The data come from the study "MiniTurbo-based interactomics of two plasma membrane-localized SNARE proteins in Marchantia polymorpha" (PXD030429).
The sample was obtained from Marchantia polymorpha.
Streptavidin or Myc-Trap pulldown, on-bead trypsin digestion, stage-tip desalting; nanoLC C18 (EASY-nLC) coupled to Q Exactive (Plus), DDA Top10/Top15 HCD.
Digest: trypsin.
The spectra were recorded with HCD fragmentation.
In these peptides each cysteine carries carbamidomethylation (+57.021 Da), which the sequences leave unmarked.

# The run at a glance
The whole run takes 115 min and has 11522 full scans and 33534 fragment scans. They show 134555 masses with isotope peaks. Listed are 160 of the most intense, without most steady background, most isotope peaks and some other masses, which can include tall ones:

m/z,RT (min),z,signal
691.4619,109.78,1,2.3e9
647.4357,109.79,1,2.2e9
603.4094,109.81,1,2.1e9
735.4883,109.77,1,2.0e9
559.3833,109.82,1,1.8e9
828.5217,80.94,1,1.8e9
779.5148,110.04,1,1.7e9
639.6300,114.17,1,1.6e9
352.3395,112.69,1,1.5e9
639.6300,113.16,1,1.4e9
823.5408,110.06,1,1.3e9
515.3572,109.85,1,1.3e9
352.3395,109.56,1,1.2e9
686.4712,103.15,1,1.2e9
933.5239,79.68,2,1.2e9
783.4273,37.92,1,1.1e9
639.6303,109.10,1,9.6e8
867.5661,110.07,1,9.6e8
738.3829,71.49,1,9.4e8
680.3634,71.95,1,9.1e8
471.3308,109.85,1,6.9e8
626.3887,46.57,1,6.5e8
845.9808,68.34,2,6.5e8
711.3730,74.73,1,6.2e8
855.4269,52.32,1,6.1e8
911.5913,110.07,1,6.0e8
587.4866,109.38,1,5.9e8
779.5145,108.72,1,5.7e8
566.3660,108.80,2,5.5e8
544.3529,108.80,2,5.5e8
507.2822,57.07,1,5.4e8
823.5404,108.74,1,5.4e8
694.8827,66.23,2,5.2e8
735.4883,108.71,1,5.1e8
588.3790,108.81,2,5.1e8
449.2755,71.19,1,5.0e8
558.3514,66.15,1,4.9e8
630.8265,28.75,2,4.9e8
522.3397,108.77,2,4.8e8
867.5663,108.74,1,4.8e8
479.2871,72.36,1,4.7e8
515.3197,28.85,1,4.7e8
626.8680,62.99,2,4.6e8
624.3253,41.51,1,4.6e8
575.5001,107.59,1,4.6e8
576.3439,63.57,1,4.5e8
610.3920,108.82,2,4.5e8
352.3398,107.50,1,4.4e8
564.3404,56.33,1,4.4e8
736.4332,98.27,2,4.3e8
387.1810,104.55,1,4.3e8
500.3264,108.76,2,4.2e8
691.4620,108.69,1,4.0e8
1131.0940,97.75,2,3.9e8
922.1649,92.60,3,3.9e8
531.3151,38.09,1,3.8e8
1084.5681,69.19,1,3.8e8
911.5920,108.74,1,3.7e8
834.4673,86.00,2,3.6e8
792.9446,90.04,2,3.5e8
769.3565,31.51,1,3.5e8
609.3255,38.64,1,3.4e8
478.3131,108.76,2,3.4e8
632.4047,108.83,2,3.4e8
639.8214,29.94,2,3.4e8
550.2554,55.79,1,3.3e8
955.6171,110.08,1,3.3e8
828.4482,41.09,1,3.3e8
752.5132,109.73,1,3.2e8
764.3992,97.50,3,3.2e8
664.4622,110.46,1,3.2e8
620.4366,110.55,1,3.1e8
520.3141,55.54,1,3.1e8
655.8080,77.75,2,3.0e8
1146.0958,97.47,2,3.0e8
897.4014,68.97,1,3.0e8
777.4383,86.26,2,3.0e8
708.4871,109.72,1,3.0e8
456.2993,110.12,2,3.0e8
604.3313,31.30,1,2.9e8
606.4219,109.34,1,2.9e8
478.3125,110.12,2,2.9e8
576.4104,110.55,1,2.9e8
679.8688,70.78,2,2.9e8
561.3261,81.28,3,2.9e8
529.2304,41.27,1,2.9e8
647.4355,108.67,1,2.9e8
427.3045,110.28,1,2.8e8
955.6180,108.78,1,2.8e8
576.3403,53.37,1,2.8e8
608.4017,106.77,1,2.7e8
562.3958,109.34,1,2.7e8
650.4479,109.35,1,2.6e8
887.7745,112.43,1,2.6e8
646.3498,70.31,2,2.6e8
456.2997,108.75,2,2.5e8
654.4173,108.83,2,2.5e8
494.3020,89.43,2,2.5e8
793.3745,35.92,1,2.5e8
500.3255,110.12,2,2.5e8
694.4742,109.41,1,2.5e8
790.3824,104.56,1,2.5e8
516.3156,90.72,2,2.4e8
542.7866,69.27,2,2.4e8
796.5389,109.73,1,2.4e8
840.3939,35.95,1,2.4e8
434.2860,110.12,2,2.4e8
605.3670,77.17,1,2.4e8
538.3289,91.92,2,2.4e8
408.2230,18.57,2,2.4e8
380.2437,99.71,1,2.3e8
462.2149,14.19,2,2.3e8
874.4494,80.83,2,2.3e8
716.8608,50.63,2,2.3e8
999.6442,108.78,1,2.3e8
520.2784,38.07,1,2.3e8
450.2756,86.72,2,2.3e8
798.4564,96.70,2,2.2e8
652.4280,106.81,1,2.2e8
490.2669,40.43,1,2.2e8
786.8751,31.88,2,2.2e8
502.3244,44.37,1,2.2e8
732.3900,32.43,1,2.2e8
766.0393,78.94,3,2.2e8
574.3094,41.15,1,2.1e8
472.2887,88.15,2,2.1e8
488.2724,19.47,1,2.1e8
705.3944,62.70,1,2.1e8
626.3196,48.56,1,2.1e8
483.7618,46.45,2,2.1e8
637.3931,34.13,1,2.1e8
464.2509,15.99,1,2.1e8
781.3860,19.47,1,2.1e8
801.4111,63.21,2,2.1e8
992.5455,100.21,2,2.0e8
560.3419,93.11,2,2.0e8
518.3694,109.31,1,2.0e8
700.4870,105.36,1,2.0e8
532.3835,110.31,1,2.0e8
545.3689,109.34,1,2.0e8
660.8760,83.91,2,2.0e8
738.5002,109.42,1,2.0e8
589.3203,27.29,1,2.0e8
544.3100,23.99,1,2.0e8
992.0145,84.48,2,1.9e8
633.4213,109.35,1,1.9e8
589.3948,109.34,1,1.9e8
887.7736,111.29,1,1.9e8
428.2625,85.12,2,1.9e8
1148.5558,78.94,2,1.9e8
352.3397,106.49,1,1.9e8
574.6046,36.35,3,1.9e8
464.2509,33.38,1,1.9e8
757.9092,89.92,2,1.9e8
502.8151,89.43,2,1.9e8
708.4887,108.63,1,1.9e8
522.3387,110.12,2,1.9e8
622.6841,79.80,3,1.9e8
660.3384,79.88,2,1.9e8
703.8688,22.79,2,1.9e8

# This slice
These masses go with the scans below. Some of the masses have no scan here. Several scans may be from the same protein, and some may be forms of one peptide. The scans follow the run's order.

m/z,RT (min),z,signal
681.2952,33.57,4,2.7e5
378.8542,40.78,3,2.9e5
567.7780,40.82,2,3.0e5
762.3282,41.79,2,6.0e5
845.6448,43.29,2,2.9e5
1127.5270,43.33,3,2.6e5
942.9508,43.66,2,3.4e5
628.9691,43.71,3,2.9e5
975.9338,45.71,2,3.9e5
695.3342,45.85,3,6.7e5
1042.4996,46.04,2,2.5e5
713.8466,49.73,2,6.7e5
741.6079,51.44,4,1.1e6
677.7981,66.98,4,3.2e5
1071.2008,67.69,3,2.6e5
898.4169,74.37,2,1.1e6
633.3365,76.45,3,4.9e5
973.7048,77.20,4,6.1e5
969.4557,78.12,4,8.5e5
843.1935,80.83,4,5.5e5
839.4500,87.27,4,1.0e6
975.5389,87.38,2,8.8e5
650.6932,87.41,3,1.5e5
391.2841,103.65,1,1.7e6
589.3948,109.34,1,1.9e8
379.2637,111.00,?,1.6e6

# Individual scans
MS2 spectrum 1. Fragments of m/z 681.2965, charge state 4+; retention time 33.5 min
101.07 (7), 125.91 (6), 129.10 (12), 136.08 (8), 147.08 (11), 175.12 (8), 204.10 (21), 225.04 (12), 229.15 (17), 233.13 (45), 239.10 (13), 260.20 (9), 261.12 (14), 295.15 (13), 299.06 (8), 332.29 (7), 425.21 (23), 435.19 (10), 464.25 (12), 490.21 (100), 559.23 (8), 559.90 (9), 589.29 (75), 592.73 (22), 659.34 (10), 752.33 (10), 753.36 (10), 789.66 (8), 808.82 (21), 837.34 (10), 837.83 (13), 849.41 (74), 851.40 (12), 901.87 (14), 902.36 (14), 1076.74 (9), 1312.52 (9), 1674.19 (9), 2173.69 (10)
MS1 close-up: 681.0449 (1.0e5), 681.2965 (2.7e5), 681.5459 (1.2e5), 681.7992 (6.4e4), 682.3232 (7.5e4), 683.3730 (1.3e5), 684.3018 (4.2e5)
What it could be:
#1 RMSDPHYSHSSSEDGAGAPYPSTER via the M+1 peak, probability 90%
Protein: Uncharacterized protein (AXG93_1617s1170, A0A176W8E3)
Fragment matches: 136.08: imm. Y; 175.12: y1; 233.13: int. PY-CO; 261.12: int. PY; 295.15: y5²⁺; 425.21: y7²⁺; 435.19: b7-H2O²⁺; 490.21: b4; 589.29: y5; 808.82: b14²⁺; 837.34: b15²⁺; 837.83: b15²⁺ M+1; 849.41: y7

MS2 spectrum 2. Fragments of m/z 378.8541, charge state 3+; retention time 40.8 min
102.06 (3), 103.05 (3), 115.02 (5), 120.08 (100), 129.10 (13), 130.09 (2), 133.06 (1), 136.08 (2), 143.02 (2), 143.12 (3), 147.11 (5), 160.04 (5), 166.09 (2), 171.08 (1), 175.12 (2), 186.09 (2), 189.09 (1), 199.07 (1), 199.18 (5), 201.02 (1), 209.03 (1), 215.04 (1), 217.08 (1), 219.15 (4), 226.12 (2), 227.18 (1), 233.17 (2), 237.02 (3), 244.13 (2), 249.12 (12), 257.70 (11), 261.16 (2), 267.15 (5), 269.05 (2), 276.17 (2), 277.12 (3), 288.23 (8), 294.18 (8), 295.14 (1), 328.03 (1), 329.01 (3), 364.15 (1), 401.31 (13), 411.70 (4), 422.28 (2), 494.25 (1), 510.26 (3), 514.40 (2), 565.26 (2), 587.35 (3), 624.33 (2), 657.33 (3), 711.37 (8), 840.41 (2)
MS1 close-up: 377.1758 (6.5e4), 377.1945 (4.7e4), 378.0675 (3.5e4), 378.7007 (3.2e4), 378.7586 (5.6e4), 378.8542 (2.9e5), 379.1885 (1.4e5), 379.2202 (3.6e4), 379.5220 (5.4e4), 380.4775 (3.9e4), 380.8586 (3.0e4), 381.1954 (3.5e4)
What it could be:
#1 FFESSDKFK, probability 99%
Protein: MACPF domain-containing protein (Mp_3g11590, A0AAF6AZR5)
Fragment matches: 102.06: imm. E; 120.08: imm. F; 129.10: y1-H2O; 130.09: y1-NH3; 147.11: y1; 189.09: int. ES-CO; 199.07: int. ES-H2O; 217.08: int. ES; 244.13: int. DK; 249.12: int. FE-CO; 267.15: a2; 276.17: y2-H2O; 277.12: int. FE; 294.18: y2; 295.14: b2; 364.15: int. FES; 411.70: y7-H2O²⁺; 422.28: y3; 494.25: y8²⁺; 624.33: y5; 711.37: y6; 840.41: y7

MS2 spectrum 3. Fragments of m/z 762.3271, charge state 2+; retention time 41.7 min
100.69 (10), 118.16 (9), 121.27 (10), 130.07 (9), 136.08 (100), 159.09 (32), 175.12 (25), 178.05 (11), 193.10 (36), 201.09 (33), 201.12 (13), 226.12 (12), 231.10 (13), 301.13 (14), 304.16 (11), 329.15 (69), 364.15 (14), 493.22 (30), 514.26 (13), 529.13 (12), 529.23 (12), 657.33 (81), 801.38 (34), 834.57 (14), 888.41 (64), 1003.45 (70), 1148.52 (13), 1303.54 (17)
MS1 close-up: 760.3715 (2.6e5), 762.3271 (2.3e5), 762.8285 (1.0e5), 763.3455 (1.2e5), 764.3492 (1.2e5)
What it could be:
#1 GYGGWDSGSPQQER, probability 98%
Protein: Uncharacterized protein (AXG93_1617s1170, A0A176W8E3)
Fragment matches: 136.08: imm. Y; 159.09: imm. W; 175.12: y1; 193.10: a2; 304.16: y2; 493.22: y9-H2O²⁺; 657.33: y5; 801.38: y7; 888.41: y8; 1003.45: y9; 1303.54: y12

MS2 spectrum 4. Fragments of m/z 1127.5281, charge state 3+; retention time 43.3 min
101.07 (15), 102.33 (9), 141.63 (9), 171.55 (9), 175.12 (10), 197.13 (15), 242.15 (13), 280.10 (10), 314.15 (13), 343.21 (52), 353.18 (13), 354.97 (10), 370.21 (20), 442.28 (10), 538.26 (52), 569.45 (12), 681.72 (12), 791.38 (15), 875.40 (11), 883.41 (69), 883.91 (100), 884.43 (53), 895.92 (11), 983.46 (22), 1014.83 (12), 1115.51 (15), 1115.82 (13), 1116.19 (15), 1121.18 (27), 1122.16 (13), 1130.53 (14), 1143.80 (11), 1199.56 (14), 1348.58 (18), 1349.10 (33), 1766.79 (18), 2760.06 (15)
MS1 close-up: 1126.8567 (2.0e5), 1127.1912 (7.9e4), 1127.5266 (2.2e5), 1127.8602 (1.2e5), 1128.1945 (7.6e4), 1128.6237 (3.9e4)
What it could be:
#1 QLQNAQGQNSSEQSIPSHAENGQTSGEEVPAR via the M+2 peak, probability 60%
#2 QLQNAQGQNSSEQSIPSHAEN[+0.9840]GQTSGEEVPAR via the M+1 peak, probability 20%
A deamidated peptide is hard to tell from a heavier isotope of the unmodified one.
Protein: Uncharacterized protein (AXG93_1617s1170, A0A176W8E3), if the peptide is right
Fragment matches (first sequence): 101.07: a1; 175.12: y1; 197.13: int. VP; 242.15: b2; 314.15: int. QNA; 343.21: y3; 353.18: b3-NH3; 370.21: b3; 442.28: y4; 538.26: b5-NH3; 791.38: y15²⁺; 883.41: y17²⁺; 883.91: y17²⁺ M+1; 983.46: y19²⁺; 1121.18: precursor-NH3³⁺; 1130.53: y11

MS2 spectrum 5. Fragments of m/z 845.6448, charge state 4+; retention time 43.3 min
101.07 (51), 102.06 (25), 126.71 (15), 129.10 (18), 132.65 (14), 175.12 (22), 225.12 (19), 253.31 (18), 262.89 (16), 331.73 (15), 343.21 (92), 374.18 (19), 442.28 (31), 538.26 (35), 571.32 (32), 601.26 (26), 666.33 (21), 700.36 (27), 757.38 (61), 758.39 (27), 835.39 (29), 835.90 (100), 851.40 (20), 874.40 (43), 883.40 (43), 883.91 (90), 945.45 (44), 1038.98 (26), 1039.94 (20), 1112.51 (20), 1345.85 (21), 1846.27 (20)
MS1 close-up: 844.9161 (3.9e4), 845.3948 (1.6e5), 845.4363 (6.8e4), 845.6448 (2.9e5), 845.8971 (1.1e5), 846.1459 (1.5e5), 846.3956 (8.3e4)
What it could be:
#1 QLQNAQGQNSSEQSIPSHAENGQTSGEEVPAR via the M+1 peak, probability 50%
#2 QLQNAQGQNSSEQSIPSHAEN[+0.9840]GQTSGEEVPAR, probability 30%
A deamidated peptide is hard to tell from a heavier isotope of the unmodified one.
Protein: Uncharacterized protein (AXG93_1617s1170, A0A176W8E3)
Fragment matches (first sequence): 101.07: a1; 102.06: imm. E; 175.12: y1; 225.12: b2-NH3; 343.21: y3; 442.28: y4; 538.26: b5-NH3; 571.32: y5; 666.33: b6-NH3; 700.36: y6; 757.38: y7; 851.40: b8-NH3; 874.40: y17-H2O²⁺; 883.40: y17²⁺; 945.45: y9; 1038.98: y20-NH3²⁺; 1112.51: y11-H2O

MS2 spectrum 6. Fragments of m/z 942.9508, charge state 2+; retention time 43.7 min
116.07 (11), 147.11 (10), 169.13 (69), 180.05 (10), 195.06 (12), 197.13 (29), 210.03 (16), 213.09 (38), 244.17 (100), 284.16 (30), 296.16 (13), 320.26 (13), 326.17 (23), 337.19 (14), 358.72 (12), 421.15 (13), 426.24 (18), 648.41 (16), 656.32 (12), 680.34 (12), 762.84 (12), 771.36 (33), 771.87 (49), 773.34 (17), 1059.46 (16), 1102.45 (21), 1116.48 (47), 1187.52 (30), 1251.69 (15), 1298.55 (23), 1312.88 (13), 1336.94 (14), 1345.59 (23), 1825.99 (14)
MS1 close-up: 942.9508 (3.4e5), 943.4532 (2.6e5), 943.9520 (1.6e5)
What it could be:
#1 ETLPVSAAGSQANENGDPK, probability 90%
Protein: Uncharacterized protein (AXG93_1617s1170, A0A176W8E3)
Fragment matches: 147.11: y1; 213.09: b2-H2O; 244.17: y2; 326.17: b3-H2O; 426.24: int. PVSAA; 680.34: b7-H2O; 762.84: y16-NH3²⁺; 771.36: y16²⁺; 771.87: y16²⁺ M+1; 773.34: y7; 1059.46: y10; 1116.48: y11; 1187.52: y12; 1345.59: y14

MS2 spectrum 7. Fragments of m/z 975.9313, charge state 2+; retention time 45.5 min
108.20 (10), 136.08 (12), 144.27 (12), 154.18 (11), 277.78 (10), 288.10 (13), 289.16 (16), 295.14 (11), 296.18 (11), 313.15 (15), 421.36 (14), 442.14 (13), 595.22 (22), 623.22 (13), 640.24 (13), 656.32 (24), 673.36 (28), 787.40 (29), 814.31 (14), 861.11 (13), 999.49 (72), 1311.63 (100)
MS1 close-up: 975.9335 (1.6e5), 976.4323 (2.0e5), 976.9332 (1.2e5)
What it could be:
#1 SSMNGYPSQPDNPSSINR, probability 90%
Protein: Uncharacterized protein (AXG93_1617s1170, A0A176W8E3)
Fragment matches: 136.08: imm. Y; 288.10: b3-H2O; 289.16: y2; 295.14: int. PSQ-H2O; 313.15: int. PSQ; 623.22: b6-NH3; 640.24: b6; 656.32: y12²⁺; 673.36: y6; 787.40: y7; 999.49: y9; 1311.63: y12

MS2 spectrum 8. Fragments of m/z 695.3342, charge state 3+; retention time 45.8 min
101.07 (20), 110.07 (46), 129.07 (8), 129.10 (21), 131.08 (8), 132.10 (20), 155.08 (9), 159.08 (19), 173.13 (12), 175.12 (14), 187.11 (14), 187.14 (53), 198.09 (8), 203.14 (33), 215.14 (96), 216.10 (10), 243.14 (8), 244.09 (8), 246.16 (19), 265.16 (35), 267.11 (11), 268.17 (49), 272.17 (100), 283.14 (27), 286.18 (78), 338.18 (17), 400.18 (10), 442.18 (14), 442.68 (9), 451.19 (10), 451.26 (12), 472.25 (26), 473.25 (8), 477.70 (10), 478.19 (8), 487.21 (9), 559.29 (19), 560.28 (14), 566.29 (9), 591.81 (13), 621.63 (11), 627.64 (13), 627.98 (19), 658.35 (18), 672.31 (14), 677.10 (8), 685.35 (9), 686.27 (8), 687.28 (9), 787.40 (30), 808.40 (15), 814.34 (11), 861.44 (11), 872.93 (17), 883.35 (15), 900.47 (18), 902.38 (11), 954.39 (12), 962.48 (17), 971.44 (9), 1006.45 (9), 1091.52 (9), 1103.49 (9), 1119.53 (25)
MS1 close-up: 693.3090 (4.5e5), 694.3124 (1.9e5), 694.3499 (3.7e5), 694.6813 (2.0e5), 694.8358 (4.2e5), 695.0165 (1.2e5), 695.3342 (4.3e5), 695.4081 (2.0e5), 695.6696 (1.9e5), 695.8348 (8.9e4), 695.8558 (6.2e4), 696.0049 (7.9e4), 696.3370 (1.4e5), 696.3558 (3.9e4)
What it could be:
#1 AGGETAAETNPGQIEVSPNNK, probability 99%
Protein: Uncharacterized protein (AXG93_1617s1170, A0A176W8E3)
Fragment matches: 101.07: a2; 129.07: b2; 129.10: y1-H2O; 131.08: y2²⁺; 472.25: y4; 487.21: b6; 559.29: y5; 591.81: y11²⁺; 658.35: y6; 687.28: b8; 787.40: y7; 900.47: y8; 902.38: b10

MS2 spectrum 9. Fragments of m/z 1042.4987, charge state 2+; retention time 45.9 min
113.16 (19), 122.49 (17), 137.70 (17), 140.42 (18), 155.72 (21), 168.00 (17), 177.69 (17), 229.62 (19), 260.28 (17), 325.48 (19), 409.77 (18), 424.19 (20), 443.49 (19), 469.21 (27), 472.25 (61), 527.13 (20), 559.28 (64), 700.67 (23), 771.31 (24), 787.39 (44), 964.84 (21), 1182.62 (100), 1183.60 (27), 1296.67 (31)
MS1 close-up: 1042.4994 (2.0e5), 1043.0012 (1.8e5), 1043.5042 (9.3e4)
Same neutral mass as scan 8, at another charge and at about the same time. Recurring here: scan 8's y4, y5 and y7.
What it could be:
#1 AGGETAAETNPGQIEVSPNNK, probability 90%
Protein: Uncharacterized protein (AXG93_1617s1170, A0A176W8E3)
Fragment matches: 469.21: b6-H2O; 472.25: y4; 559.28: y5; 787.39: y7; 1182.62: y11; 1296.67: y12

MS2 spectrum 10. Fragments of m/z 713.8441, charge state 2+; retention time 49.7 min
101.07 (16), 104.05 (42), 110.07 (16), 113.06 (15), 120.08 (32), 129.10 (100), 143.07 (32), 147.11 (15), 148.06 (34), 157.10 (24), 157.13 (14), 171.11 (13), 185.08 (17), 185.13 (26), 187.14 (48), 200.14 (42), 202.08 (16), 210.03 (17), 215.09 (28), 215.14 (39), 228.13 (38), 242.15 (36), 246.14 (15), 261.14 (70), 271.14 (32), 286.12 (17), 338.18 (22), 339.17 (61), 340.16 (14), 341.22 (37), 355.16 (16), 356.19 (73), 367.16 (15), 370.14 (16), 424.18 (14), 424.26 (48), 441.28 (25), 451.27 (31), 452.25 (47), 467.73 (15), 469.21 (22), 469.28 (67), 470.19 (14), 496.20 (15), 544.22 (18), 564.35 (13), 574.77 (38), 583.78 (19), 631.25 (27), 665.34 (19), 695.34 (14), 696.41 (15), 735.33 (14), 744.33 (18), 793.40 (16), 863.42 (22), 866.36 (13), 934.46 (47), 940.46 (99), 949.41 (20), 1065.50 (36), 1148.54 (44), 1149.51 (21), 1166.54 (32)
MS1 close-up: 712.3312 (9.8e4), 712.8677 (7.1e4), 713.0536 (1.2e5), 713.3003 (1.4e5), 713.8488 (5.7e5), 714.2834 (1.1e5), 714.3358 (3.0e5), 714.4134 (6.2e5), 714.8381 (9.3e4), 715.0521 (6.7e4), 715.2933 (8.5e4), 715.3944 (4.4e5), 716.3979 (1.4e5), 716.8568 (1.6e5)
What it could be:
#1 KAPPGDEPAAMTIE, probability 90%
Protein: Uncharacterized protein (AXG93_1617s1170, A0A176W8E3)
Fragment matches: 104.05: imm. M; 148.06: y1; 200.14: b2; 261.14: y2; 339.17: b7-H2O²⁺; 367.16: int. PPGD; 451.27: b5; 467.73: b10²⁺; 496.20: int. PPGDE; 574.77: b12-H2O²⁺; 583.78: b12²⁺; 695.34: b7; 863.42: b9; 934.46: b10; 1065.50: b11; 1148.54: b12-H2O; 1149.51: b12-NH3; 1166.54: b12

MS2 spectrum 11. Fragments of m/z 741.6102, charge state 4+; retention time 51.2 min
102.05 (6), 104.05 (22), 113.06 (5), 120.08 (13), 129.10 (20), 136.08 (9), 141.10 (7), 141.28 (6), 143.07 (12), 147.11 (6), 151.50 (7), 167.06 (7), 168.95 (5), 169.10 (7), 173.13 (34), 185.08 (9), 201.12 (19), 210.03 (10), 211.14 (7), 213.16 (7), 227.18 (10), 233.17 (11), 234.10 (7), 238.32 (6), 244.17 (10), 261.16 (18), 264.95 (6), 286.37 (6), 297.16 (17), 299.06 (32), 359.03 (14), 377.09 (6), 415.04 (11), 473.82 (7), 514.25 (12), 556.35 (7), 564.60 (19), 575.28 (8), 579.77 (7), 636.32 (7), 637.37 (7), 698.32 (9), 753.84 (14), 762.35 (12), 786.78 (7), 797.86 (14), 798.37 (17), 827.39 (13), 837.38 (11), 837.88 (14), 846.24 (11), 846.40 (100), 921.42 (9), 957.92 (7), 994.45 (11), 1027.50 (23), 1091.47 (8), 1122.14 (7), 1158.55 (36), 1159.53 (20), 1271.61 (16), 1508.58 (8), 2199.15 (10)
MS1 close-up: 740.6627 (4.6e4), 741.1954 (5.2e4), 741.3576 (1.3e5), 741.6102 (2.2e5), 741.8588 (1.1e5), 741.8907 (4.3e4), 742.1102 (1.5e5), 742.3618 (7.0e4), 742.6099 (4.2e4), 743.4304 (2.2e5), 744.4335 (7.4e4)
What it could be:
#1 TVLRPESEDMLPAQASDKGTSESQNGSK via the M+1 peak, probability 90%
Protein: Uncharacterized protein (AXG93_1617s1170, A0A176W8E3)
Fragment matches: 102.05: imm. E; 104.05: imm. M; 129.10: y1-H2O; 141.10: int. PA-CO; 147.11: y1; 169.10: int. PA; 173.13: a2; 201.12: b2; 211.14: int. LP; 213.16: int. VL; 297.16: int. PAQ; 514.25: b9²⁺; 564.60: y17³⁺; 579.77: b10²⁺; 636.32: b11²⁺; 698.32: y14²⁺; 753.84: y15-NH3²⁺; 762.35: y15²⁺; 797.86: y16²⁺; 837.38: y17-H2O²⁺; 837.88: y17-NH3²⁺; 846.40: y17²⁺; 921.42: y26³⁺; 994.45: y10; 1027.50: b9; 1158.55: b10; 1271.61: b11

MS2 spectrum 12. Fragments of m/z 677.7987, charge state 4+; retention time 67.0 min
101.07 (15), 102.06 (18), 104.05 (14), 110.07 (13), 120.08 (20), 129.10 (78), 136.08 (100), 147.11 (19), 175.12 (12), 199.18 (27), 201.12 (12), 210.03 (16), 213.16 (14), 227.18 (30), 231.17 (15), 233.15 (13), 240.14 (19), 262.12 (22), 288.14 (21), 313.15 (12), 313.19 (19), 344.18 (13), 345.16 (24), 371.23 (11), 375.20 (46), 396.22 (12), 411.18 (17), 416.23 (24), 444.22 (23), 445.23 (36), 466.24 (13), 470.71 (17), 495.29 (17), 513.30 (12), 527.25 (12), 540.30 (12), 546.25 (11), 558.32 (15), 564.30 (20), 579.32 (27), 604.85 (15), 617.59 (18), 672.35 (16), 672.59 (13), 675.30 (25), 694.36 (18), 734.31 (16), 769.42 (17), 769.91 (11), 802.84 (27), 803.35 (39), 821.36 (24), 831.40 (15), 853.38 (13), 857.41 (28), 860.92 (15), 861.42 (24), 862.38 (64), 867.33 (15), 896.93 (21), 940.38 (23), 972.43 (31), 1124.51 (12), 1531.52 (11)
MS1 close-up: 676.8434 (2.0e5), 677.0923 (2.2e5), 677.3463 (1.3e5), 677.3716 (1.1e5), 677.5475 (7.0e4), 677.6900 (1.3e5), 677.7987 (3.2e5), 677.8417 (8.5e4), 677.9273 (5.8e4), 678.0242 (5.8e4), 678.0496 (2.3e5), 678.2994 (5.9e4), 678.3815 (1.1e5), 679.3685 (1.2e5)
What it could be:
#1 DMRGPYTYPDRDHMDYDLQYR via the M+1 peak, probability 99%
Protein: Uncharacterized protein (AXG93_1617s1170, A0A176W8E3)
Fragment matches: 101.07: imm. Q; 104.05: imm. M; 110.07: imm. H; 136.08: imm. Y; 175.12: y1; 411.18: b7²⁺; 466.24: y3; 579.32: y4; 617.59: b15³⁺; 694.36: y5; 734.31: b12²⁺; 802.84: b13²⁺; 803.35: b7-H2O; 821.36: b7; 853.38: y13-H2O²⁺; 857.41: y6; 862.38: y13²⁺; 972.43: y7; 1124.51: y17²⁺

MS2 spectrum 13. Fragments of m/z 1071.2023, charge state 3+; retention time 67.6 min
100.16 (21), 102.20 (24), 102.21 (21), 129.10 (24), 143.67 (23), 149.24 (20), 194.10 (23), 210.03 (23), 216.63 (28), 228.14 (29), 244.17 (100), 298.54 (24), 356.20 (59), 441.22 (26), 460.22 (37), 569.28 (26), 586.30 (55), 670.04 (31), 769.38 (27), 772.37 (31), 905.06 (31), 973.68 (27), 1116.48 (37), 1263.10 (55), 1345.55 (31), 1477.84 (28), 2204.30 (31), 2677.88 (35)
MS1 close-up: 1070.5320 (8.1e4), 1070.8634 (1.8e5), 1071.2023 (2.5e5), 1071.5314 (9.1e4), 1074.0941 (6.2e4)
What it could be:
#1 LNQMVVPSEQAKETLPVSAAGSQANENGDPK via the M+2 peak, probability 60%
Protein: Uncharacterized protein (AXG93_1617s1170, A0A176W8E3), if the peptide is right
Fragment matches: 129.10: y1-H2O; 228.14: b2; 244.17: y2; 356.20: b3; 569.28: b5-NH3; 586.30: b5; 769.38: b14-H2O²⁺; 1116.48: y11; 1263.10: y25²⁺

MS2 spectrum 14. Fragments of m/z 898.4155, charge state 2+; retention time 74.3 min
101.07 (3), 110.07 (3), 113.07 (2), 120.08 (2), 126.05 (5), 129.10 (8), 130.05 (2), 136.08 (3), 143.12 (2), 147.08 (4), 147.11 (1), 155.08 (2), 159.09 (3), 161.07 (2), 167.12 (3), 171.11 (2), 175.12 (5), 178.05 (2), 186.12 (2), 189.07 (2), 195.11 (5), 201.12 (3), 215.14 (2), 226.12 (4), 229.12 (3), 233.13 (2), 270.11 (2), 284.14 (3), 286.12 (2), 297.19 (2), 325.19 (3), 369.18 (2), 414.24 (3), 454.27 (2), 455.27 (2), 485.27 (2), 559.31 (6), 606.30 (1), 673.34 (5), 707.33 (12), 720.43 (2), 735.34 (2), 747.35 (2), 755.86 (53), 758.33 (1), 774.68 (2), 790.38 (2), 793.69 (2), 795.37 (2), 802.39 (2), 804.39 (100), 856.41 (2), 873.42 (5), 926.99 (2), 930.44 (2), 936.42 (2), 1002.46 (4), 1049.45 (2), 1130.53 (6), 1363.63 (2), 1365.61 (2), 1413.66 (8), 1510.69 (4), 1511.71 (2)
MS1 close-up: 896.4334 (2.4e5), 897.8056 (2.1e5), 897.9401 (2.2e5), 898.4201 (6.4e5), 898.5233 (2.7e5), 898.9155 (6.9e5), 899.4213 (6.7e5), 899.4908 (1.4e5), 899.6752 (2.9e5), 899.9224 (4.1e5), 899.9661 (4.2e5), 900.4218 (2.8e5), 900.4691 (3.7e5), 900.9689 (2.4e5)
What it could be:
#1 GMPPPWQEAENPGMVR, probability 99%
Protein: Uncharacterized protein (AXG93_1617s1170, A0A176W8E3)
Fragment matches: 101.07: imm. Q; 155.08: int. PG; 159.09: imm. W; 161.07: a2; 167.12: int. PP-CO; 175.12: y1; 189.07: b2; 195.11: int. PP; 284.14: int. PW; 286.12: b3; 559.31: y5; 606.30: int. PPPWQ; 673.34: y6; 707.33: y12²⁺; 735.34: int. PPPWQE; 747.35: y13-NH3²⁺; 755.86: y13²⁺; 795.37: y14-H2O²⁺; 802.39: y7; 804.39: y14²⁺; 856.41: y8-NH3; 873.42: y8; 1002.46: y9; 1130.53: y10; 1413.66: y12

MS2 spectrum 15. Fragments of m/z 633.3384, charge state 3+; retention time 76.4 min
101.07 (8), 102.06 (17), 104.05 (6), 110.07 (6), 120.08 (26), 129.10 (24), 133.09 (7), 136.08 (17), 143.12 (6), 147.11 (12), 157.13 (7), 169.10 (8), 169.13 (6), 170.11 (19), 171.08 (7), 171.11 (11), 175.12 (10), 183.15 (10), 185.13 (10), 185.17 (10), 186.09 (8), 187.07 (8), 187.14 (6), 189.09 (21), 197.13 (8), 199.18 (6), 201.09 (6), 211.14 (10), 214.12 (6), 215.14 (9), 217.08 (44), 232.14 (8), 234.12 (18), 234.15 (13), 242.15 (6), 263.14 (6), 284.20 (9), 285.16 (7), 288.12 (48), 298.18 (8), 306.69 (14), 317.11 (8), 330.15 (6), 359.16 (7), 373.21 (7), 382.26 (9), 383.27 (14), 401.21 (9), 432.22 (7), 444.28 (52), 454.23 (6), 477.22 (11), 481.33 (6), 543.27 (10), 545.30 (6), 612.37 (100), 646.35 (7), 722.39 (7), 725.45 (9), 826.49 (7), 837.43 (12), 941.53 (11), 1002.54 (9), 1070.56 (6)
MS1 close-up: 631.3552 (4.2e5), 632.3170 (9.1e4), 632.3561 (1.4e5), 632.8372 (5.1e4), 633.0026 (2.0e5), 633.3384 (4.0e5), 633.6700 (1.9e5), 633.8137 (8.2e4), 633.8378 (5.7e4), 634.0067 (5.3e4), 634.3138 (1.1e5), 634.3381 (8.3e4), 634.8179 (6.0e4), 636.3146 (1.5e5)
What it could be:
#1 SEAIAAVNAEDTLPAPLSK via the M+1 peak, probability 99%
Protein: Uncharacterized protein (AXG93_1617s1170, A0A176W8E3)
Fragment matches: 102.06: imm. E; 129.10: y1-H2O; 143.12: int. AV-CO; 147.11: y1; 157.13: int. AI-CO; 169.10: int. PA; 171.11: int. AV; 183.15: int. LP-CO; 185.13: int. AI; 186.09: int. NA; 187.14: int. TL-CO; 189.09: a2; 197.13: int. TL-H2O; 201.09: int. EA; 211.14: int. LP; 214.12: int. VN; 215.14: int. TL; 217.08: b2; 234.15: y2; 242.15: int. AAV; 285.16: int. AVN; 288.12: b3; 298.18: y6-NH3²⁺; 306.69: y6²⁺; 401.21: b4; 444.28: y4; 454.23: b5-H2O; 543.27: b6; 612.37: y6; 725.45: y7; 826.49: y8; 941.53: y9; 1070.56: y10

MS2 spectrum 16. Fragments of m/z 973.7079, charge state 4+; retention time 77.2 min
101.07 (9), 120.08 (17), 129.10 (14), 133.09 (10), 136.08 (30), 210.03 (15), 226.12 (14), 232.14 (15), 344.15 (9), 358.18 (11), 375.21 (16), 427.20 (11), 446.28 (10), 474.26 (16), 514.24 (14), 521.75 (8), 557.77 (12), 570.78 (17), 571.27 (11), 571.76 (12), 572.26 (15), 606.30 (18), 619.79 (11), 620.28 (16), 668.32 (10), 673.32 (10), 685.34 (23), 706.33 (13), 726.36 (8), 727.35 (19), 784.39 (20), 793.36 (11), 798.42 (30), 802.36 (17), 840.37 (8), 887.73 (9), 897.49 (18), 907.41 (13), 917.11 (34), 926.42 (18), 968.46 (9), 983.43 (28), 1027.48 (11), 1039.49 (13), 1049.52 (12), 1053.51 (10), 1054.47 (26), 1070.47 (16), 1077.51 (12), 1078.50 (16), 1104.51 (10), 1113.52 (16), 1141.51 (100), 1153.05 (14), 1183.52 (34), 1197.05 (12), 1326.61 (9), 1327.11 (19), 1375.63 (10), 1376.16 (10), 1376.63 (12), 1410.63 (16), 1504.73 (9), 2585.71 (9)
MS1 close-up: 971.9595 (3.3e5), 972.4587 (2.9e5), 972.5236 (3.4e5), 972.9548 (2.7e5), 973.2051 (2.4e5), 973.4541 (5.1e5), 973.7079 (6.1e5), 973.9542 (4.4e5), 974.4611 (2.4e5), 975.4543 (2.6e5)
What it could be:
#1 TM[+15.9949]GQRPYGYAPPYSVEEPQLAQNIEAGGYSSYHGR via the M+2 peak, probability 75%
#2 TM[+15.9949]GQRPYGYAPPYSVEEPQLAQN[+0.9840]IEAGGYSSYHGR via the M+1 peak, probability 5%
A deamidated peptide is hard to tell from a heavier isotope of the unmodified one.
Protein: Uncharacterized protein (AXG93_1617s1170, A0A176W8E3), if the peptide is right
Fragment matches (first sequence): 101.07: imm. Q; 136.08: imm. Y; 226.12: int. PQ; 232.14: y2; 358.18: int. PPY; 571.27: b10²⁺; 571.76: b10²⁺ M+1; 572.26: b5-H2O; 619.79: b11²⁺; 620.28: b11²⁺ M+1; 668.32: b12²⁺; 673.32: int. PPYSVE; 706.33: y6; 793.36: b14²⁺; 907.41: b8; 917.11: y25³⁺; 926.42: y8; 983.43: y9; 1054.47: y10; 1070.47: b9; 1077.51: b10-CH4SO; 1113.52: a10; 1141.51: b10; 1153.05: y21²⁺; 1183.52: y11; 1326.61: y24²⁺; 1327.11: y24²⁺ M+1; 1410.63: y13

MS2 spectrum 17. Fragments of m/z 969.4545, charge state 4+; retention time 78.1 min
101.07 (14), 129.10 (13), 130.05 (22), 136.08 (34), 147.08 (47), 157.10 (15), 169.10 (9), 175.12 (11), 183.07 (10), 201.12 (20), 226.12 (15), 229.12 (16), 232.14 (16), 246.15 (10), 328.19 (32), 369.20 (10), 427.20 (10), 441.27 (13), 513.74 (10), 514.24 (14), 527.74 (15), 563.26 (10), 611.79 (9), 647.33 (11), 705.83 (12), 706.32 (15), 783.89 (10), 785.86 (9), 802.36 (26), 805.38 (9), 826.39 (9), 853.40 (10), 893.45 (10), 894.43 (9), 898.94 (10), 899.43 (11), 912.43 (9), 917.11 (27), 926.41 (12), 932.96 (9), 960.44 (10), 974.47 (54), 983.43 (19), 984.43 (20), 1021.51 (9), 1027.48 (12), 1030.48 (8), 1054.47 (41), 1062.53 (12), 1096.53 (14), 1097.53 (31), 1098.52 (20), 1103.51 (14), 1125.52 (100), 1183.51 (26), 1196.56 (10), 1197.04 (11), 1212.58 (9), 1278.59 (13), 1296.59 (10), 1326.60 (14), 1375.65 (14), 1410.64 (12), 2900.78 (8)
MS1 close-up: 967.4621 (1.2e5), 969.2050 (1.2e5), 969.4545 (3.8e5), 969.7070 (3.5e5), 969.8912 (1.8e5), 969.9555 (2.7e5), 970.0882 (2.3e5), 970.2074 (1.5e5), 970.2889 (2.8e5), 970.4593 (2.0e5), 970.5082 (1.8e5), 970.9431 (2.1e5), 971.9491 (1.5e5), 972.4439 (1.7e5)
What it could be:
#1 TMGQRPYGYAPPYSVEEPQLAQNIEAGGYSSYHGR via the M+1 peak, probability 99%
Protein: Uncharacterized protein (AXG93_1617s1170, A0A176W8E3)
Fragment matches: 101.07: imm. Q; 136.08: imm. Y; 169.10: int. AP; 175.12: y1; 201.12: int. VE-CO; 226.12: int. PQ; 229.12: int. VE; 232.14: y2; 369.20: y3; 527.74: b9²⁺; 563.26: b10²⁺; 611.79: b11²⁺; 705.83: y13²⁺; 706.32: y6; 805.38: y15²⁺; 826.39: b15-NH3²⁺; 853.40: y16-NH3²⁺; 899.43: b16²⁺; 917.11: y25³⁺; 926.41: y8; 974.47: y18²⁺; 983.43: y9; 984.43: y9 M+1; 1030.48: y19-NH3²⁺; 1054.47: b9; 1103.51: y20²⁺; 1125.52: b10; 1183.51: y11; 1196.56: y22²⁺; 1278.59: y12-H2O; 1296.59: y12; 1326.60: y24²⁺; 1410.64: y13

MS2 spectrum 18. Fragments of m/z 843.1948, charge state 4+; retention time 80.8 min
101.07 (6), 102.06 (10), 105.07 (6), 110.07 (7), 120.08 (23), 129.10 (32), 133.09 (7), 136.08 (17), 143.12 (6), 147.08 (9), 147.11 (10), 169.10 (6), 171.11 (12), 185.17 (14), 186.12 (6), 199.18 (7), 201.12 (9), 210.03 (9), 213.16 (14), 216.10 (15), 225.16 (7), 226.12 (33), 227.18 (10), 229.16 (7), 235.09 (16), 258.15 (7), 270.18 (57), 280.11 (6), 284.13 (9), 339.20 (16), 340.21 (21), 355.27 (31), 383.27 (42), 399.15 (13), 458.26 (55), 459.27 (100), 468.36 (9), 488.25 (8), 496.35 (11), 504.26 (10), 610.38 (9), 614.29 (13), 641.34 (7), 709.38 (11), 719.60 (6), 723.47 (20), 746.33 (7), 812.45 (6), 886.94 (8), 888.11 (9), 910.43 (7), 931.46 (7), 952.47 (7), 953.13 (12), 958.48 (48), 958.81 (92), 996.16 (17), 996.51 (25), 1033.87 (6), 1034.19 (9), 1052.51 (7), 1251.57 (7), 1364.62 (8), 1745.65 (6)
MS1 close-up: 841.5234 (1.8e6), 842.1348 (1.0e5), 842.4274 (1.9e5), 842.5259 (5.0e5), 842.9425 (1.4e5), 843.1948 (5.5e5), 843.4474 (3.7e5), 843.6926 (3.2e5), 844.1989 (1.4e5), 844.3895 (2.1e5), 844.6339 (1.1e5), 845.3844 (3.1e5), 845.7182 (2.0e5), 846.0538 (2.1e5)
What it could be:
#1 LGVILPDSSLNGVKNPTEAVLEDGSKTESAAEK via the M+1 peak, probability 80%
#2 LGVILPDSSLN[+0.9840]GVKNPTEAVLEDGSKTESAAEK, probability 5%
A deamidated peptide is hard to tell from a heavier isotope of the unmodified one.
Protein: Uncharacterized protein (AXG93_1617s1170, A0A176W8E3)
Fragment matches (first sequence): 102.06: imm. E; 129.10: y1-H2O; 143.12: a2; 147.11: y1; 171.11: b2; 258.15: y2-H2O; 270.18: b3; 355.27: a4; 383.27: b4; 468.36: a5; 496.35: b5; 504.26: y10²⁺; 931.46: y18²⁺; 958.48: y28³⁺; 996.16: y29³⁺; 1033.87: y30³⁺; 1251.57: y12

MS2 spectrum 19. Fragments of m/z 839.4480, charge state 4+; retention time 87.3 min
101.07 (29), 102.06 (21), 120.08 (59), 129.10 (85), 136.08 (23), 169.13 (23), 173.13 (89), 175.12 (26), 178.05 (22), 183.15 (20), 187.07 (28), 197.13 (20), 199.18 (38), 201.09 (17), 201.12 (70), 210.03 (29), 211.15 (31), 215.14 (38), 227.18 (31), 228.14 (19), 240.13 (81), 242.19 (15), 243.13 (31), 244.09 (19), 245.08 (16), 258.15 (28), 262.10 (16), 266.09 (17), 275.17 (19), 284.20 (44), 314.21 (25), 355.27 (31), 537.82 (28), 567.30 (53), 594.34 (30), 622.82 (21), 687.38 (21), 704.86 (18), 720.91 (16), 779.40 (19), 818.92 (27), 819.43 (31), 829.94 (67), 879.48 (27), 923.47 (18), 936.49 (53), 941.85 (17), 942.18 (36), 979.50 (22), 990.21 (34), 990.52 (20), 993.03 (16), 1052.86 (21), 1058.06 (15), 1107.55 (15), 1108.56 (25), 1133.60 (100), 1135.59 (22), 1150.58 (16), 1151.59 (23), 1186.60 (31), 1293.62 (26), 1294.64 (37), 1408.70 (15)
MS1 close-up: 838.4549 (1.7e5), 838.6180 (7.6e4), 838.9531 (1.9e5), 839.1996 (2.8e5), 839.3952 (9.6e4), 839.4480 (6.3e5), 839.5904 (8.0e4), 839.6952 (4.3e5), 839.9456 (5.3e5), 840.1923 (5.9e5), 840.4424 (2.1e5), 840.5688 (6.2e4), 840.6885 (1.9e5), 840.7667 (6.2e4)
What it could be:
#1 GSIEGSPIIKPAPVEEIVEFQPVDLDQKYR via the M+1 peak, probability 90%
Protein: Uncharacterized protein (AXG93_1617s1170, A0A176W8E3)
Fragment matches: 101.07: imm. Q; 102.06: imm. E; 120.08: imm. F; 136.08: imm. Y; 175.12: y1; 240.13: b3-H2O; 258.15: b3; 355.27: int. IIK; 567.30: y9²⁺; 594.34: y4; 622.82: y10-NH3²⁺; 704.86: y11²⁺; 818.92: y13²⁺; 941.85: y24³⁺; 942.18: y24³⁺ M+1; 1133.60: y9; 1186.60: y20²⁺; 1408.70: y11

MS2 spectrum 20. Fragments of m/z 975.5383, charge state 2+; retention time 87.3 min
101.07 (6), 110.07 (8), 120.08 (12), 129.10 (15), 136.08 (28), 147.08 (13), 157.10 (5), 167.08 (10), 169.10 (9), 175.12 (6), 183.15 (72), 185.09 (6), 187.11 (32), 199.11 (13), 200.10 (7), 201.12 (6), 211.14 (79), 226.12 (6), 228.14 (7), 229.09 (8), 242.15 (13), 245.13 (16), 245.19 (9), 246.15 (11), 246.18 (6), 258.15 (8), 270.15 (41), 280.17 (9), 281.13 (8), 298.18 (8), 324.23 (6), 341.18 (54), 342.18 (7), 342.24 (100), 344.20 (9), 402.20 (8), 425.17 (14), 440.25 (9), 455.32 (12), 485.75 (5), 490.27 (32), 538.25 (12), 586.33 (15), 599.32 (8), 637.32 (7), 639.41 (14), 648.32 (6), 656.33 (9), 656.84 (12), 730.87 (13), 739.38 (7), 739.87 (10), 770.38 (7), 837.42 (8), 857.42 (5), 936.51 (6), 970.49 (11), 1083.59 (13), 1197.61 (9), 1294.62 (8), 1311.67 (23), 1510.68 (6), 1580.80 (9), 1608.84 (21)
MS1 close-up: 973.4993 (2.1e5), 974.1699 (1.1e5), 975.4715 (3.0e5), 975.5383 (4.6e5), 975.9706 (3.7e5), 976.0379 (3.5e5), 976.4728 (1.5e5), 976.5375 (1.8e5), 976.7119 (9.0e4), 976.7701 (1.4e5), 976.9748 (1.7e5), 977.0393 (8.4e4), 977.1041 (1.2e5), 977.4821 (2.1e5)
What it could be:
#1 IQNREESLLNNPSLPIL, probability 99%
Protein: Uncharacterized protein (AXG93_1617s1170, A0A176W8E3)
Fragment matches: 101.07: imm. Q; 242.15: b2; 245.19: y2; 280.17: int. PSL-H2O; 298.18: int. PSL; 324.23: y3-H2O; 342.18: int. LNN; 342.24: y3; 455.32: y4; 485.75: b8²⁺; 599.32: b10²⁺; 639.41: y6; 656.33: b11²⁺; 656.84: b11²⁺ M+1; 739.38: b13-H2O²⁺; 739.87: b13-NH3²⁺; 770.38: b6; 857.42: b7; 970.49: b8; 1083.59: b9; 1197.61: b10; 1294.62: b11-NH3; 1311.67: b11; 1608.84: b14

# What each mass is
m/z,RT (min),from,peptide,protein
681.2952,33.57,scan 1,RMSDPHYSHSSSEDGAGAPYPSTER via the M+1 peak,Uncharacterized protein (A0A176W8E3)
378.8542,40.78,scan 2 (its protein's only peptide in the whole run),FFESSDKFK,MACPF domain-containing protein (A0AAF6AZR5) (rests on one peptide)
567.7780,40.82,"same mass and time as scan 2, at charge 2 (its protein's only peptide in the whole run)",FFESSDKFK,MACPF domain-containing protein (A0AAF6AZR5) (rests on one peptide)
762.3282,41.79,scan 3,GYGGWDSGSPQQER,Uncharacterized protein (A0A176W8E3)
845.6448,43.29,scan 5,QLQNAQGQNSSEQSIPSHAENGQTSGEEVPAR via the M+1 peak (uncertain),Uncharacterized protein (A0A176W8E3)
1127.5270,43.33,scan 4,QLQNAQGQNSSEQSIPSHAENGQTSGEEVPAR via the M+2 peak (uncertain),"Uncharacterized protein (A0A176W8E3), if the peptide is right"
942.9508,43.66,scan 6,ETLPVSAAGSQANENGDPK,Uncharacterized protein (A0A176W8E3)
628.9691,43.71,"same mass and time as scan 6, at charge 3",ETLPVSAAGSQANENGDPK,Uncharacterized protein (A0A176W8E3)
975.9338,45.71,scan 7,SSMNGYPSQPDNPSSINR,Uncharacterized protein (A0A176W8E3)
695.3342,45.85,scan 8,AGGETAAETNPGQIEVSPNNK,Uncharacterized protein (A0A176W8E3)
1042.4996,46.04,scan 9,AGGETAAETNPGQIEVSPNNK,Uncharacterized protein (A0A176W8E3)
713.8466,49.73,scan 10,KAPPGDEPAAMTIE,Uncharacterized protein (A0A176W8E3)
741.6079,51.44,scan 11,TVLRPESEDMLPAQASDKGTSESQNGSK via the M+1 peak,Uncharacterized protein (A0A176W8E3)
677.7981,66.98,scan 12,DMRGPYTYPDRDHMDYDLQYR via the M+1 peak,Uncharacterized protein (A0A176W8E3)
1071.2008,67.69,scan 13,LNQMVVPSEQAKETLPVSAAGSQANENGDPK via the M+2 peak (uncertain),"Uncharacterized protein (A0A176W8E3), if the peptide is right"
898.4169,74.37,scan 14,GMPPPWQEAENPGMVR,Uncharacterized protein (A0A176W8E3)
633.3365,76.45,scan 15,SEAIAAVNAEDTLPAPLSK via the M+1 peak,Uncharacterized protein (A0A176W8E3)
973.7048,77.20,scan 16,TM[+15.9949]GQRPYGYAPPYSVEEPQLAQNIEAGGYSSYHGR via the M+2 peak (uncertain),"Uncharacterized protein (A0A176W8E3), if the peptide is right"
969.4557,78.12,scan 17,TMGQRPYGYAPPYSVEEPQLAQNIEAGGYSSYHGR via the M+1 peak,Uncharacterized protein (A0A176W8E3)
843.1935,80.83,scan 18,LGVILPDSSLNGVKNPTEAVLEDGSKTESAAEK via the M+1 peak (uncertain),Uncharacterized protein (A0A176W8E3)
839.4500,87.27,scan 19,GSIEGSPIIKPAPVEEIVEFQPVDLDQKYR via the M+1 peak,Uncharacterized protein (A0A176W8E3)
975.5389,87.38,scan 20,IQNREESLLNNPSLPIL,Uncharacterized protein (A0A176W8E3)
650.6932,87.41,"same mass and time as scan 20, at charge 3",IQNREESLLNNPSLPIL,Uncharacterized protein (A0A176W8E3)
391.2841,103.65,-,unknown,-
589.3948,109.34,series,"probably a PEG-type polymer or detergent, one of a series with steps of C2H4O",-
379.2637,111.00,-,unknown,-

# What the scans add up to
- Scans 1, 3, 5, 6, 7, 8, 9, 10, 11, 12, 14, 15, 17, 18, 19 and 20: 15 peptides of Uncharacterized protein (AXG93_1617s1170, A0A176W8E3). These scans cover residues 79-110, 180-209, 222-238, 242-255, 329-396, 482-514, 587-605, 851-896, 914-929, 932-966 and 993-1024 of its 1155 residues. Scans 4, 13 and 16 may belong here too.